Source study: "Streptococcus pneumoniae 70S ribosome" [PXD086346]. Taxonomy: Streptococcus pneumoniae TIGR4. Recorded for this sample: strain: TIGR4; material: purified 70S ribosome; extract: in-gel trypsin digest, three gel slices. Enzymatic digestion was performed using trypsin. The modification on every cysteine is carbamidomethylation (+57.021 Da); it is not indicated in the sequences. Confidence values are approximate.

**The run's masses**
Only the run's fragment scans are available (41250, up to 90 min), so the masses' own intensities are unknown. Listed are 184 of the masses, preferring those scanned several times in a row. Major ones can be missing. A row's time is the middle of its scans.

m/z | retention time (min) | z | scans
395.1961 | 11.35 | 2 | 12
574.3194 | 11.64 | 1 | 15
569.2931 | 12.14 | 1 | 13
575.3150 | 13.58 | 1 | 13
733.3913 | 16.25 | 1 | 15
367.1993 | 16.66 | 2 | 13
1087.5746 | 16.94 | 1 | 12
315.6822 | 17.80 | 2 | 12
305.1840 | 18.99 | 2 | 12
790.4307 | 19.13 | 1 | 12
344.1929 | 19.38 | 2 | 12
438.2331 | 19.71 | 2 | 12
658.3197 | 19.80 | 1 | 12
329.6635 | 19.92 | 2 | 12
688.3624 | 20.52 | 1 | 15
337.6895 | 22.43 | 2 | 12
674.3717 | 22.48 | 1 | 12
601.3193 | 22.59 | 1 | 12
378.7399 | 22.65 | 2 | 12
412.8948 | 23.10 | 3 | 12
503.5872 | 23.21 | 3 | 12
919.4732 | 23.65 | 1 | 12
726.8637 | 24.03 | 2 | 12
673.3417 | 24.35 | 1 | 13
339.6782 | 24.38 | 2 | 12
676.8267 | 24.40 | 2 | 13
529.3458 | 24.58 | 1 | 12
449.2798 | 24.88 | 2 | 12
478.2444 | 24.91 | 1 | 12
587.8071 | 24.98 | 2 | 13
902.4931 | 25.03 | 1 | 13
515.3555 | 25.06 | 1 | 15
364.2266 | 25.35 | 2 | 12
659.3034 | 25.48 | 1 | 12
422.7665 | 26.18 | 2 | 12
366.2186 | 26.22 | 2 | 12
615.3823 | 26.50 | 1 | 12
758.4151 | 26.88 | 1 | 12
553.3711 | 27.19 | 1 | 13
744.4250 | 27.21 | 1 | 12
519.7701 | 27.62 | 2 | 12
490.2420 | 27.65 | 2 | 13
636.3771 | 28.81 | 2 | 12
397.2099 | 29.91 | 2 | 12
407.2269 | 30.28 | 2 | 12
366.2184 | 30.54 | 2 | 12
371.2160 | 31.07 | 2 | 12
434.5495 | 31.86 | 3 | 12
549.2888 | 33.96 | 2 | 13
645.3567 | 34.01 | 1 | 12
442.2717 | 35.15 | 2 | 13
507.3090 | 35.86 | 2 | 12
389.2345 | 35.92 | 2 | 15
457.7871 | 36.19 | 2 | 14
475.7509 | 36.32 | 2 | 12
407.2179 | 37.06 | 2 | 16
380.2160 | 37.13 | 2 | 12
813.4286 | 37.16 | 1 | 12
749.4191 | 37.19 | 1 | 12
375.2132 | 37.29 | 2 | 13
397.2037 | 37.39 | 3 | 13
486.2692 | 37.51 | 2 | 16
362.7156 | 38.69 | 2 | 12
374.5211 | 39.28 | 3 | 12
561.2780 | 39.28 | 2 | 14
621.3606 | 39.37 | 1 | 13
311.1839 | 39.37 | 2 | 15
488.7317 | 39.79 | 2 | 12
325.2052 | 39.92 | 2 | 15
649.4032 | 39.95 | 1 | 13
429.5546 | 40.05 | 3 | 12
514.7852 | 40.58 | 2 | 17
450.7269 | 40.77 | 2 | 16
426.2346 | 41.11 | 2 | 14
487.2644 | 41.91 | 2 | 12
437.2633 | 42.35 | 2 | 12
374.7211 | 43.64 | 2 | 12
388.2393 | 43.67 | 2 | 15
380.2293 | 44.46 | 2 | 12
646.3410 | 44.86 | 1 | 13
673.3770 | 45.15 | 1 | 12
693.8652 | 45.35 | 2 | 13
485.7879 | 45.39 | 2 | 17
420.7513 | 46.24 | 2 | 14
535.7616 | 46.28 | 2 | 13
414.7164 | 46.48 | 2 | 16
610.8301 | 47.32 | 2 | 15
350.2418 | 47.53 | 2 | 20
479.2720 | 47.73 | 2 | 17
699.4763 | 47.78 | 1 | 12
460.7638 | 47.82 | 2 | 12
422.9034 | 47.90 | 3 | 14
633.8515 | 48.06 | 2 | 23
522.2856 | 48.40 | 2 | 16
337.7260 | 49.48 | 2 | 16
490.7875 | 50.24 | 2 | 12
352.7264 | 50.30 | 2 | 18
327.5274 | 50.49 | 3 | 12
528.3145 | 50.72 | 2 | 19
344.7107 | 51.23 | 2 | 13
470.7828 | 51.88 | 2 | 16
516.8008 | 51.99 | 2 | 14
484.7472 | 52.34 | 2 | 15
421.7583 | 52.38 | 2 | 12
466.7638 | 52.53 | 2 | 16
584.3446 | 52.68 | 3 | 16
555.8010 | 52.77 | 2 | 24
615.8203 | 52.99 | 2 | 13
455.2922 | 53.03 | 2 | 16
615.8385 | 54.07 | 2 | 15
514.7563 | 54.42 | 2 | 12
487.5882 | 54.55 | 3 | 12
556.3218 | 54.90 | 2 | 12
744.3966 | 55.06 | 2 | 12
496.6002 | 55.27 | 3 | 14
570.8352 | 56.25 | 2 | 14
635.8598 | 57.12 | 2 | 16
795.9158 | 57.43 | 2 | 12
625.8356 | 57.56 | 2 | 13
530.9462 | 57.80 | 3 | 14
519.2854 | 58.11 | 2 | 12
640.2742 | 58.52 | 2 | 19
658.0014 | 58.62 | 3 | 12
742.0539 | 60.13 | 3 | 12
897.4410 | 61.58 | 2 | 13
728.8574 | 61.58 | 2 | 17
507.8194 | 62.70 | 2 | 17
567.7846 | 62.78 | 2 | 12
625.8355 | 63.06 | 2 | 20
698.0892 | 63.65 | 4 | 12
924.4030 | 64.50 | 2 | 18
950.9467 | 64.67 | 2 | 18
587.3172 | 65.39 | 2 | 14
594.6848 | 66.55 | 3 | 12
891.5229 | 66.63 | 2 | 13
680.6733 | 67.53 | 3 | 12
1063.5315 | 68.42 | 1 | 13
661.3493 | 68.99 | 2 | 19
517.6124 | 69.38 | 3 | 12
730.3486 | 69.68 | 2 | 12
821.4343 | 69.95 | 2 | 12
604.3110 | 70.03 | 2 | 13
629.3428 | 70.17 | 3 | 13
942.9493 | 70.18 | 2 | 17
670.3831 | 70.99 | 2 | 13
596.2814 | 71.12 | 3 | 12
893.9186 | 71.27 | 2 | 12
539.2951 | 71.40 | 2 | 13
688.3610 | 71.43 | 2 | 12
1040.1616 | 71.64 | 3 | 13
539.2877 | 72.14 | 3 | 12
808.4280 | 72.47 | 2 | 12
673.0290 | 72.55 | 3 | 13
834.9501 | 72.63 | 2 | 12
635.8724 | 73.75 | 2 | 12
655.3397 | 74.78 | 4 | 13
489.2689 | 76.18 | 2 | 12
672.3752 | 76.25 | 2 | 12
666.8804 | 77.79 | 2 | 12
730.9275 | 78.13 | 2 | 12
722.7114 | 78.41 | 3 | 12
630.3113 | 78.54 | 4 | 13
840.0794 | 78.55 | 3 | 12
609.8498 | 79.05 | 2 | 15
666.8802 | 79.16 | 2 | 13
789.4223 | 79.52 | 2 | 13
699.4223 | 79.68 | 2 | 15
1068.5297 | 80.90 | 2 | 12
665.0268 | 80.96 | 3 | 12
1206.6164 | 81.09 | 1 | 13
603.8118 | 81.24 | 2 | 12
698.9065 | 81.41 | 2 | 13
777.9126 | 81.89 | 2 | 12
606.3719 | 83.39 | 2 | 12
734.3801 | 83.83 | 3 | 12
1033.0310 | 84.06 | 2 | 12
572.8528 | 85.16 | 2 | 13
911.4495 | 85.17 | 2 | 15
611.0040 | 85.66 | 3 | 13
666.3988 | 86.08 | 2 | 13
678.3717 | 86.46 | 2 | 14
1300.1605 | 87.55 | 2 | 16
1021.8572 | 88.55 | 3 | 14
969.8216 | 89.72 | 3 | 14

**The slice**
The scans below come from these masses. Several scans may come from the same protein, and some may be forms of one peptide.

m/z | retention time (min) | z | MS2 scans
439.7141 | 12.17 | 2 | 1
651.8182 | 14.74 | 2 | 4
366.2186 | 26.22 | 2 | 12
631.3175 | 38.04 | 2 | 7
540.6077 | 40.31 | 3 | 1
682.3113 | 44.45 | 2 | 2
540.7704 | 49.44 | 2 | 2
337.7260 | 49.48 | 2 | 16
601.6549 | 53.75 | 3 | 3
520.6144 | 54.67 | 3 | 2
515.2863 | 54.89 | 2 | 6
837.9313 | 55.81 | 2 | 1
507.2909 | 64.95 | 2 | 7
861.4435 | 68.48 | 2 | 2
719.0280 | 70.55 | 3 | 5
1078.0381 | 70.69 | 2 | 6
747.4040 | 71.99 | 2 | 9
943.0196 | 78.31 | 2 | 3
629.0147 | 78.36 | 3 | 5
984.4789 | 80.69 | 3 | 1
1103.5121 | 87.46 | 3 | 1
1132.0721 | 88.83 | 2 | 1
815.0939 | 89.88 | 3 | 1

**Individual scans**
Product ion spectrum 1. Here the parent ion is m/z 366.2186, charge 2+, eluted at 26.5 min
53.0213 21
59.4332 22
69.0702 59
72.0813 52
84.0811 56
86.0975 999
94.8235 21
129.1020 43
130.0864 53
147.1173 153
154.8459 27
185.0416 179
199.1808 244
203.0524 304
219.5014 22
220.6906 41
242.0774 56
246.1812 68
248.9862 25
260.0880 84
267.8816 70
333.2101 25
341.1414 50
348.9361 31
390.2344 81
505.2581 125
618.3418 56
What each peak is: 246.1812 = y2 +VK, 333.2101 = y3 +S, 390.2344 = y4 +G, 505.2581 = y5 +D, 618.3418 = y6 +L, 129.1020 = y1-H2O, 130.0864 = y1-NH3, 199.1808 = a2, 242.0774 = internal DGS-H2O, 260.0880 = internal DGS, 72.0813 = imm. V, 84.0811 = imm. K-NH3, 86.0975 = imm. L/I
Proposed peptide: ILDGSVK
How sure: 0.99

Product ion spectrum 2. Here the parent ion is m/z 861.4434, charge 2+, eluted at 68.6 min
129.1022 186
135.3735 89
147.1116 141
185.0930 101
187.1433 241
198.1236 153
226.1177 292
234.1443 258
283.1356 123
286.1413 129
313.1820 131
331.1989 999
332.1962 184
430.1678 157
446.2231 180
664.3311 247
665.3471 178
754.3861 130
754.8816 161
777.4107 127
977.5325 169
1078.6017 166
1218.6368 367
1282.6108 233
What each peak is: 147.1116 = y1 +K, 234.1443 = y2 +S, 331.1989 = y3 +P, 446.2231 = y4 +D, 664.3311 = y6 +AF, 777.4107 = y7 +L, 977.5325 = y9 +SL, 1282.6108 = y12 +GM[+15.9949]T, 754.3861 = y14++ +PQ, 129.1022 = y1-H2O, 313.1820 = y3-H2O, 1218.6368 = y12-CH4SO, 187.1433 = a2, 185.0930 = internal PS, 198.1236 = internal PQ-CO, 226.1177 = internal PQ, 332.1962 = internal LAF, 754.8816 = y14++ 13C
Proposed peptide: TLPQGM[+15.9949]TSLLAFDPSK
How sure: 0.99

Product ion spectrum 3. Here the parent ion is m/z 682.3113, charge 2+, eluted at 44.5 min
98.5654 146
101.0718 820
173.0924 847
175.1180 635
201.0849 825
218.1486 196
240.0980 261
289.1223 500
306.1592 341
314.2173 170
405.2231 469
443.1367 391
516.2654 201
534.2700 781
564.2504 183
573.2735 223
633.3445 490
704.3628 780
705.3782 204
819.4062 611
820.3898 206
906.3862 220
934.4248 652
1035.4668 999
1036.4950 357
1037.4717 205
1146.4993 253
What each peak is: 175.1180 = y1 +R, 306.1592 = y2 +M, 405.2231 = y3 +V, 534.2700 = y4 +E, 633.3445 = y5 +V, 704.3628 = y6 +A, 819.4062 = y7 +D, 934.4248 = y8 +D, 1035.4668 = y9 +T, 201.0849 = b2 +AE, 516.2654 = y4-H2O, 1146.4993 = y10-NH3, 573.2735 = y10-H2O++, 173.0924 = a2, 101.0718 = imm. Q
Proposed peptide: AEQTDDAVEVMR
How sure: 0.99

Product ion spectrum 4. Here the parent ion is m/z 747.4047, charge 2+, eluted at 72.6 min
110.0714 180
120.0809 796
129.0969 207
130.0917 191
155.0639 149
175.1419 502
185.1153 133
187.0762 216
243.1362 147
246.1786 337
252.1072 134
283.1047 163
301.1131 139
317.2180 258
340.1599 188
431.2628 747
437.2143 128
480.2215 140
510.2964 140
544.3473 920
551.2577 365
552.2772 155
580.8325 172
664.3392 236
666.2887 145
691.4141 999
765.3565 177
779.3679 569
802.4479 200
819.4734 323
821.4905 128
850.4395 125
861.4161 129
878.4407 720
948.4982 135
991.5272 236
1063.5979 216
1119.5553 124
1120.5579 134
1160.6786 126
What each peak is: 510.2964 = y4, 1063.5979 = y10, 1160.6786 = y11 +P, 580.8325 = y11++, 120.0809 = imm. F
Proposed peptide: GEFPGGQVIVYSLK
How sure: 0.60
Also possible: another sequence or form - 0.40

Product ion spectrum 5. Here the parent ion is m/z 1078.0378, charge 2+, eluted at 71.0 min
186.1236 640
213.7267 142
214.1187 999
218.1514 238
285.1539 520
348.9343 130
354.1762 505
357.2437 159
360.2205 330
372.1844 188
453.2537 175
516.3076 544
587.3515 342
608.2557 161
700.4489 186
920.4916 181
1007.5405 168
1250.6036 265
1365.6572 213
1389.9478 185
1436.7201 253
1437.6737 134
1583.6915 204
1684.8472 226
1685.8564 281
What each peak is: 218.1514 = y2 +AK, 360.2205 = y4 +AA, 516.3076 = y6 +GV, 587.3515 = y7 +A, 700.4489 = y8 +L, 1007.5405 = y11 +SGY, 1365.6572 = y14 +DNE, 1436.7201 = y15 +A, 1684.8472 = y17 +TF, 214.1187 = b2 +NV, 285.1539 = b3 +A, 372.1844 = b4 +S, 354.1762 = b4-H2O, 453.2537 = b5-H2O, 186.1236 = a2, 1685.8564 = y17 13C
Proposed peptide: NVASVTFADNESGYLAGVAAAK
How sure: 0.99

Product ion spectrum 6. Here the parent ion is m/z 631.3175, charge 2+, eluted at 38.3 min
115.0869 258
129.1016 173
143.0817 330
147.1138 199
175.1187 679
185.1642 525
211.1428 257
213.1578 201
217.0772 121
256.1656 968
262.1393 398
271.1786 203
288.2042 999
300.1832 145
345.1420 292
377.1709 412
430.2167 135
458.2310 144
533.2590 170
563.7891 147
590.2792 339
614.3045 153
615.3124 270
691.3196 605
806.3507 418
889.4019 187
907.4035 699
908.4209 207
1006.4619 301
What each peak is: 147.1138 = y1 +K, 262.1393 = y2 +D, 377.1709 = y3 +D, 533.2590 = y5 +GV, 590.2792 = y6 +G, 691.3196 = y7 +T, 806.3507 = y8 +D, 907.4035 = y9 +T, 1006.4619 = y10 +V, 143.0817 = b2 +AA, 256.1656 = b3 +I, 129.1016 = y1-H2O, 458.2310 = y4-H2O, 889.4019 = y9-H2O, 115.0869 = a2, 185.1642 = internal IV-CO, 213.1578 = internal IV
Proposed peptide: AAIVTDTGGVDDK
How sure: 0.99

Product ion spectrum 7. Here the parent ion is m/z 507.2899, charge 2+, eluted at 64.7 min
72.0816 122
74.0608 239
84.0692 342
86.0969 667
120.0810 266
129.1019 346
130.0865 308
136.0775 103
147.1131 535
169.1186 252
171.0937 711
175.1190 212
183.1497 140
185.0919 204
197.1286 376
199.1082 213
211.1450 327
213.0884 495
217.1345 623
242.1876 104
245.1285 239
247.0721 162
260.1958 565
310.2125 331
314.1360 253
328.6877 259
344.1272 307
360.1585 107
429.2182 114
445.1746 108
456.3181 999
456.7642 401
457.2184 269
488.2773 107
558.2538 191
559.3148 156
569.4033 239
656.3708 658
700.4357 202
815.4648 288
What each peak is: 147.1131 = y1 +K, 260.1958 = y2 +L, 456.3181 = y4 +PV, 569.4033 = y5 +L, 700.4357 = y6 +M, 815.4648 = y7 +D, 456.7642 = y8++ +P, 199.1082 = b2 +TP, 314.1360 = b3 +D, 445.1746 = b4 +M, 558.2538 = b5 +L, 129.1019 = y1-H2O, 130.0865 = y1-NH3, 242.1876 = y2-H2O, 74.0608 = a1, 183.1497 = internal LP-CO, 185.0919 = internal PD-CO, 197.1286 = internal PV, 211.1450 = internal LP, 213.0884 = internal PD, 247.0721 = internal DM, 310.2125 = internal LPV, 344.1272 = internal PDM, 360.1585 = internal DML, 72.0816 = imm. V, 86.0969 = imm. L/I
Proposed peptide: TPDMLPVLK
How sure: 0.99

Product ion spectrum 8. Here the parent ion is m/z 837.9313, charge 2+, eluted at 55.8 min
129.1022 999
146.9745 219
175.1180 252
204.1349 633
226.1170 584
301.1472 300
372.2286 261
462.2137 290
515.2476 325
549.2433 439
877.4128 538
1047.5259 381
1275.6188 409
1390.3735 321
What each peak is: 204.1349 = y2 +GK, 462.2137 = y4 +EE, 549.2433 = y5 +S, 877.4128 = y8 +TNL, 1047.5259 = y10 +AV, 1275.6188 = y12 +DL, 301.1472 = b3 +DKG, 515.2476 = b5 +VD, 129.1022 = y1-H2O, 226.1170 = b2-H2O
Proposed peptide: DKGVDLAVTNLSEEGK
How sure: 0.99

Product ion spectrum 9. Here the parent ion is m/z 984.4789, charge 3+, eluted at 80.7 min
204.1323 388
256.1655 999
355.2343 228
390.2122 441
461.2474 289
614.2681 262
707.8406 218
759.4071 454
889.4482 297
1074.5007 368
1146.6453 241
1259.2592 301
What each peak is: 204.1323 = y2 +GK, 390.2122 = y3 +W, 461.2474 = y4 +A, 759.4071 = y7 +GLQ, 256.1655 = b3 +AAI, 355.2343 = b4 +V, 1074.5007 = y19-H2O++
Proposed peptide: AAIVTDTGGVDDKSFNQSAWEGLQAWGK
How sure: 0.60
Also possible: another sequence or form - 0.40

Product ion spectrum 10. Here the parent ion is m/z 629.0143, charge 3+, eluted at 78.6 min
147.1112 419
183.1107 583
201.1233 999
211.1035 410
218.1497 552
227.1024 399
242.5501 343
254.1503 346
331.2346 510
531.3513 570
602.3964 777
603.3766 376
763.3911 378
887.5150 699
What each peak is: 147.1112 = y1 +K, 218.1497 = y2 +A, 331.2346 = y3 +L, 531.3513 = y5 +SI, 602.3964 = y6 +A, 887.5150 = y9 +GEV, 211.1035 = b2-H2O, 201.1233 = a2
Proposed peptide: EVADKPASTVGEVASILAK
How sure: 0.90

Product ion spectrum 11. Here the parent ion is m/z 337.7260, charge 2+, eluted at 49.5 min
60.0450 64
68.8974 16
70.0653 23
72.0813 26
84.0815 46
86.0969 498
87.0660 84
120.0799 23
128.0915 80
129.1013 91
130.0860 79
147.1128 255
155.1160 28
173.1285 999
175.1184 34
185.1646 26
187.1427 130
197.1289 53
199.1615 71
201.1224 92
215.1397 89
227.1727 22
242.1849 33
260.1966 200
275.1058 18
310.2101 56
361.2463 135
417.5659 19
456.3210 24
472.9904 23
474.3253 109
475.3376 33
What each peak is: none made
Proposed peptide: no confident match

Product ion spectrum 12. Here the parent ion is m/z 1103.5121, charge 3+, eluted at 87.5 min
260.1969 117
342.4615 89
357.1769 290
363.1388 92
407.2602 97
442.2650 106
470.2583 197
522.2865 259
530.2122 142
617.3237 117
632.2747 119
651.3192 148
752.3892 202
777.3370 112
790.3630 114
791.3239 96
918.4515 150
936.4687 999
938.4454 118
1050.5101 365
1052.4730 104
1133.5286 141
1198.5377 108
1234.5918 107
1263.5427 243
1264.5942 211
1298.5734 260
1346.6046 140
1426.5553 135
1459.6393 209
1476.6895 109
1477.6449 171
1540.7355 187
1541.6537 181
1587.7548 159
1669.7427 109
What each peak is: 260.1969 = y2 +IK, 407.2602 = y3 +F, 522.2865 = y4 +D, 752.3892 = y6 +TE, 936.4687 = y8 +PS, 1050.5101 = y9 +N, 1298.5734 = y11 +TM[+15.9949], 1669.7427 = y15, 357.1769 = b4, 470.2583 = b5 +I, 617.3237 = b6 +F, 1263.5427 = b12, 918.4515 = y8-H2O, 1234.5918 = y11-CH4SO, 1476.6895 = y14-CH4SO, 442.2650 = a5
Proposed peptide: GLADIFCSQGVDYVIEGGQTM[+15.9949]NPSTEDFIK picked at isotope +1
How sure: 0.90

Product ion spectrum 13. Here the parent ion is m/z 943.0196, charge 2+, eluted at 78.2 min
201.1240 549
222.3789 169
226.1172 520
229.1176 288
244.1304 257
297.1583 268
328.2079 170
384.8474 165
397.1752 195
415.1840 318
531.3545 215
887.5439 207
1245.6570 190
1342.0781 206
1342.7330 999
What each peak is: 531.3545 = y5, 1342.7330 = y14, 229.1176 = b2 +EV, 415.1840 = b4 +AD, 397.1752 = b4-H2O, 201.1240 = a2, 244.1304 = internal DK
Proposed peptide: EVADKPASTVGEVASILAK
How sure: 0.60
Also possible: another sequence or form - 0.40

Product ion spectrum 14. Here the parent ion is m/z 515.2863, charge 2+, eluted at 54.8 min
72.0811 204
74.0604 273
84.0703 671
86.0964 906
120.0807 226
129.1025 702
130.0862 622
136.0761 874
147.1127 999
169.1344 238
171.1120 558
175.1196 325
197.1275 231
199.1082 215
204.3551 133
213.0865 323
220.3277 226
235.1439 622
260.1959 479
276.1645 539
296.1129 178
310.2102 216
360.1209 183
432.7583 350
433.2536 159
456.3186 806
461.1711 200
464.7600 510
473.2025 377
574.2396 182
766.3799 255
Compared with scan 7, the neutral mass is about 15.99 Da heavier. The peaks in common include scan 7's b2, y1, y2 and y4. Moved by the same mass, divided by the ion's charge: scan 7's b4 to 461.1711, y8++ to 464.7600.
What each peak is: 147.1127 = y1 +K, 260.1959 = y2 +L, 456.3186 = y4 +PV, 464.7600 = y8++, 199.1082 = b2 +TP, 461.1711 = b4 +DM[+15.9949], 129.1025 = y1-H2O, 130.0862 = y1-NH3, 74.0604 = a1, 171.1120 = a2, 169.1344 = internal PV-CO, 197.1275 = internal PV, 213.0865 = internal PD, 310.2102 = internal LPV, 360.1209 = internal PDM[+15.9949], 72.0811 = imm. V, 86.0964 = imm. L/I
Proposed peptide: TPDM[+15.9949]LPVLK
How sure: 0.99

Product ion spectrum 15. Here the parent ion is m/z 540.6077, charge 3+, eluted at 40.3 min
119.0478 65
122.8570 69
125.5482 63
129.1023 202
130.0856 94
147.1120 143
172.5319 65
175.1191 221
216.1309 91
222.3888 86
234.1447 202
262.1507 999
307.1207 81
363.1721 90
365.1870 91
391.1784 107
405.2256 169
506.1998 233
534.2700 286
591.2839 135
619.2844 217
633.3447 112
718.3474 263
Relative to scan 3, the neutral mass is about 256.19 Da heavier. Recurring here: scan 3's y1, y3, y4 and y5.
What each peak is: 175.1191 = y1 +R, 405.2256 = y3 +VM, 534.2700 = y4 +E, 633.3447 = y5 +V, 129.1023 = b2++ +KK
Proposed peptide: KKAEQTDDAVEVMR
How sure: 0.90

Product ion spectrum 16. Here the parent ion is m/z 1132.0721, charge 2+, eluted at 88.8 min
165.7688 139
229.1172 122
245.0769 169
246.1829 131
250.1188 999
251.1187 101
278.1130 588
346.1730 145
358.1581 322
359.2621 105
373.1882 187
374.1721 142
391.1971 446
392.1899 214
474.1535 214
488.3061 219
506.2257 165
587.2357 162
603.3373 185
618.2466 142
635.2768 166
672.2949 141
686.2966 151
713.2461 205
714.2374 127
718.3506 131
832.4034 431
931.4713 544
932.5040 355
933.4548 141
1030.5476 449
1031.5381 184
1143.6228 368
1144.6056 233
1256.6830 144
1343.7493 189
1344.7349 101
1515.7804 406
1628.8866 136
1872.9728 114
What each peak is: 246.1829 = y2 +VK, 359.2621 = y3 +I, 488.3061 = y4 +E, 603.3373 = y5 +D, 718.3506 = y6 +D, 832.4034 = y7 +N, 931.4713 = y8 +V, 1030.5476 = y9 +V, 1143.6228 = y10 +L, 1343.7493 = y12 +SL, 1515.7804 = y14 +GD, 1628.8866 = y15 +L, 1872.9728 = y17 +DE, 278.1130 = b2 +NY, 391.1971 = b3 +L, 506.2257 = b4 +D, 635.2768 = b5 +E, 373.1882 = b3-H2O, 374.1721 = b3-NH3, 618.2466 = b5-NH3, 250.1188 = a2, 229.1172 = internal LD, 245.0769 = internal DE, 358.1581 = internal LDE
Proposed peptide: NYLDELGDSLLVVNDDEIVK
How sure: 0.99

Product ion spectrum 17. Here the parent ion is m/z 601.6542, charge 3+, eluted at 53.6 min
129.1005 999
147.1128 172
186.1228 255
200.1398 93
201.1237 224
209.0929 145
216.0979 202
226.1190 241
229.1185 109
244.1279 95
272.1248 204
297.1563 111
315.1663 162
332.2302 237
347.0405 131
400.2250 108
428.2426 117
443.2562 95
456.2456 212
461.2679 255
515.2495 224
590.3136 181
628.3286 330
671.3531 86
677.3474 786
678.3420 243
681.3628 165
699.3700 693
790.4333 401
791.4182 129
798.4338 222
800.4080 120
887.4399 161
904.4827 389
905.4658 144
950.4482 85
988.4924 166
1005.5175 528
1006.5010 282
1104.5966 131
Compared with scan 8, the neutral mass is about 128.09 Da heavier. The peaks in common include scan 8's b5. Shifted by that mass: that scan's y2 to 332.2302 (y3 here), y4 to 590.3136 (y5 here), y5 to 677.3474 (y6 here), y8 to 1005.5175 (y9 here).
What each peak is: 147.1128 = y1 +K, 332.2302 = y3 +GK, 461.2679 = y4 +E, 590.3136 = y5 +E, 677.3474 = y6 +S, 790.4333 = y7 +L, 904.4827 = y8 +N, 1005.5175 = y9 +T, 1104.5966 = y10 +V, 244.1279 = b2 +DK, 400.2250 = b4 +GV, 515.2495 = b5 +D, 628.3286 = b6 +L, 699.3700 = b7 +A, 798.4338 = b8 +V, 443.2562 = y4-H2O, 887.4399 = y8-NH3, 988.4924 = y9-NH3, 226.1190 = b2-H2O, 681.3628 = b7-H2O, 186.1228 = internal KG, 201.1237 = internal VT, 216.0979 = internal TN, 229.1185 = internal DL, 272.1248 = internal GVD, 297.1563 = internal VTN-H2O, 315.1663 = internal VTN
Proposed peptide: DKGVDLAVTNLSEEGKK
How sure: 0.99

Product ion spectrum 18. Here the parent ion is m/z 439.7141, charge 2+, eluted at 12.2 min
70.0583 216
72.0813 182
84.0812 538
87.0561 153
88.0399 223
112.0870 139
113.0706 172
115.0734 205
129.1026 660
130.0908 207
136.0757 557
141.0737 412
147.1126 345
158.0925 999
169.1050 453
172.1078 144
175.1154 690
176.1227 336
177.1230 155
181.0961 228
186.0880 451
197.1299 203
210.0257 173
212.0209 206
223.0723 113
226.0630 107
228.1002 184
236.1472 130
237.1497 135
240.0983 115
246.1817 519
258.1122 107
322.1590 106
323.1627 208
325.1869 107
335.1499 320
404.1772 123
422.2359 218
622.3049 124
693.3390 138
What each peak is: 147.1126 = y1 +K, 246.1817 = y2 +V, 622.3049 = y6, 693.3390 = y7 +A, 186.0880 = b2 +NA, 129.1026 = y1-H2O, 240.0983 = b3-NH3, 87.0561 = a1, 158.0925 = a2, 72.0813 = imm. V, 84.0812 = imm. K-NH3, 88.0399 = imm. D
Proposed peptide: NAASSSDVK
How sure: 0.99

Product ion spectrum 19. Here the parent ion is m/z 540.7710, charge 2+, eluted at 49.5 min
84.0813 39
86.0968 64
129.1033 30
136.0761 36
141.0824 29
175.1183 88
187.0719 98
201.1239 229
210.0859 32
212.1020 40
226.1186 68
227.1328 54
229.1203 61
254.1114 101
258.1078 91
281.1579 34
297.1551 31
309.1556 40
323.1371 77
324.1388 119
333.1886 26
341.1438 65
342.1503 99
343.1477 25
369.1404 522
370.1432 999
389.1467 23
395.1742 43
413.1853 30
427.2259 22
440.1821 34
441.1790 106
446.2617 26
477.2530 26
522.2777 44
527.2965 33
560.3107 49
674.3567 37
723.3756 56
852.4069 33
What each peak is: 175.1183 = y1 +R, 333.1886 = y3 +AS, 560.3107 = y5 +NL, 723.3756 = y6 +Y, 852.4069 = y7 +E, 229.1203 = b2 +DL, 201.1239 = a2, 86.0968 = imm. L/I, 136.0761 = imm. Y
Proposed peptide: DLEYNLASR
How sure: 0.99

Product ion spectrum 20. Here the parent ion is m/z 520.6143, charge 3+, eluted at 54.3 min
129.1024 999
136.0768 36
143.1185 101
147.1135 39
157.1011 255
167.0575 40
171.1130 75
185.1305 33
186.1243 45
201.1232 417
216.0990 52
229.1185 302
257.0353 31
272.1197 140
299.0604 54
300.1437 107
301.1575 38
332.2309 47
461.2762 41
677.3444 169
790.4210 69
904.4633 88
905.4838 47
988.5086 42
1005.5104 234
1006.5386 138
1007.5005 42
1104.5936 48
Compared with scan 17, the neutral mass is about 243.12 Da lighter. The peaks in common include scan 17's y1, y3, y4, y6, y7, y8, y9 and y10.
What each peak is: 147.1135 = y1 +K, 332.2309 = y3 +GK, 461.2762 = y4 +E, 677.3444 = y6 +SE, 790.4210 = y7 +L, 904.4633 = y8 +N, 1005.5104 = y9 +T, 1104.5936 = y10 +V, 272.1197 = b3 +GVD, 988.5086 = y9-NH3, 129.1024 = a2, 143.1185 = internal AV-CO, 171.1130 = internal AV, 186.1243 = internal GK, 201.1232 = internal VT, 216.0990 = internal TN, 229.1185 = internal DL
Proposed peptide: GVDLAVTNLSEEGKK
How sure: 0.99

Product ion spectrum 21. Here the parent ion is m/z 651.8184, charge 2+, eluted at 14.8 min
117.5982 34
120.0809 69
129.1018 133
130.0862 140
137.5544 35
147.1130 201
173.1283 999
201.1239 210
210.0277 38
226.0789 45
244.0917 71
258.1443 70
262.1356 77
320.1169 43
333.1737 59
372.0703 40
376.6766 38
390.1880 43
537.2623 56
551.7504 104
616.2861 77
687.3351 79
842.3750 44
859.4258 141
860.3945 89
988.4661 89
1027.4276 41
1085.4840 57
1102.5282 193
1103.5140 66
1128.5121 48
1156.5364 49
What each peak is: 147.1130 = y1 +K, 616.2861 = y5, 859.4258 = y7 +SR, 988.4661 = y8 +E, 1102.5282 = y9 +N, 551.7504 = y9++, 201.1239 = b2 +SL, 687.3351 = b6, 1156.5364 = b10, 129.1018 = y1-H2O, 130.0862 = y1-NH3, 258.1443 = y2-H2O, 1085.4840 = y9-NH3, 173.1283 = a2, 244.0917 = internal NE
Proposed peptide: SLNESRPENEK
How sure: 0.99

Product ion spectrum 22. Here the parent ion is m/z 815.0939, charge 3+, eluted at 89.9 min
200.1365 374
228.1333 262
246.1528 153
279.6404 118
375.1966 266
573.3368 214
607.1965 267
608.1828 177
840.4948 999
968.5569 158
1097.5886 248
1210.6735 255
What each peak is: 246.1528 = y2 +AR, 573.3368 = y5 +VVE, 840.4948 = y8 +PAV, 968.5569 = y9 +Q, 1097.5886 = y10 +E, 1210.6735 = y11 +L, 228.1333 = b2 +NI, 375.1966 = b3 +F, 200.1365 = a2
Proposed peptide: NIFMAAQSAAEVLEQPAVVVEAR
How sure: 0.90

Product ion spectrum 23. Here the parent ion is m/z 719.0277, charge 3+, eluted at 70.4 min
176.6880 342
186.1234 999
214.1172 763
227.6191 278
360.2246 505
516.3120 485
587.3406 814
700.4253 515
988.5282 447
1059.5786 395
Same neutral mass as scan 5, in a different charge state. Recurring here: scan 5's b2, y4, y6 and y7.
What each peak is: 360.2246 = y4, 516.3120 = y6 +GV, 587.3406 = y7 +A, 700.4253 = y8 +L, 214.1172 = b2 +NV, 186.1234 = a2
Proposed peptide: NVASVTFADNESGYLAGVAAAK
How sure: 0.60
Also possible: another sequence or form - 0.40

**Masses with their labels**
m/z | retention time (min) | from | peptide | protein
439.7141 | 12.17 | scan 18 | NAASSSDVK | Lipoprotein (A0A0H2UPF3)
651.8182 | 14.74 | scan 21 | SLNESRPENEK | Lipoprotein (A0A0H2UPF3)
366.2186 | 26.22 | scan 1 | ILDGSVK | Lipoprotein (A0A0H2UPF3)
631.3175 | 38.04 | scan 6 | AAIVTDTGGVDDK | Lipoprotein (A0A0H2UPF3)
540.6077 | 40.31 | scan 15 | KKAEQTDDAVEVMR | DhaL domain-containing protein (A0A0H2UNS2)
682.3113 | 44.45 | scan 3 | AEQTDDAVEVMR | DhaL domain-containing protein (A0A0H2UNS2)
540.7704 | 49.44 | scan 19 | DLEYNLASR | amiD
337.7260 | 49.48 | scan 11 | unknown | -
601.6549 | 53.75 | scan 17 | DKGVDLAVTNLSEEGKK | Lipoprotein (A0A0H2UPF3)
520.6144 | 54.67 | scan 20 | GVDLAVTNLSEEGKK | Lipoprotein (A0A0H2UPF3)
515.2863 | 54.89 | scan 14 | TPDM[+15.9949]LPVLK | DhaL domain-containing protein (A0A0H2UNS2)
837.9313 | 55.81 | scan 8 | DKGVDLAVTNLSEEGK | Lipoprotein (A0A0H2UPF3)
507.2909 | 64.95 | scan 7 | TPDMLPVLK | DhaL domain-containing protein (A0A0H2UNS2)
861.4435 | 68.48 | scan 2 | TLPQGM[+15.9949]TSLLAFDPSK | DhaL domain-containing protein (A0A0H2UNS2)
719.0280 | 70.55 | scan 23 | NVASVTFADNESGYLAGVAAAK (uncertain) | Lipoprotein (A0A0H2UPF3), if the peptide is right
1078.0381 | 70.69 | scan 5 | NVASVTFADNESGYLAGVAAAK | Lipoprotein (A0A0H2UPF3)
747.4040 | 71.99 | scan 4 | GEFPGGQVIVYSLK (uncertain) | Lipoprotein (A0A0H2UPF3), if the peptide is right
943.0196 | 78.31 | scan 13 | EVADKPASTVGEVASILAK (uncertain) | DhaL domain-containing protein (A0A0H2UNS2), if the peptide is right
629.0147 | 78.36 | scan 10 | EVADKPASTVGEVASILAK | DhaL domain-containing protein (A0A0H2UNS2)
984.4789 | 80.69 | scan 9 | AAIVTDTGGVDDKSFNQSAWEGLQAWGK (uncertain) | Lipoprotein (A0A0H2UPF3), if the peptide is right
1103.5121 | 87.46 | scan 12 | GLADIFCSQGVDYVIEGGQTM[+15.9949]NPSTEDFIK picked at isotope +1 | DhaL domain-containing protein (A0A0H2UNS2)
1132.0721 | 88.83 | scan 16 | NYLDELGDSLLVVNDDEIVK | DhaL domain-containing protein (A0A0H2UNS2)
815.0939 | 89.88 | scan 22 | NIFMAAQSAAEVLEQPAVVVEAR | DhaL domain-containing protein (A0A0H2UNS2)

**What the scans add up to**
- Scans 1, 5, 6, 8, 17, 18, 20 and 21: 8 peptides of Lipoprotein (SP_0845, A0A0H2UPF3). These scans cover residues 29-37, 40-52, 137-158, 242-252, 315-331 and 340-346 of its 350 residues. Scans 4, 9 and 23 may belong here too.
- Scans 2, 3, 7, 10, 12, 14, 15, 16 and 22: 8 peptides of DhaL domain-containing protein (SP_0443, A0A0H2UNS2). These scans cover residues 54-72, 144-157, 170-178, 268-287, 350-379 and 397-435 of its 555 residues. Scan 13 may belong here too.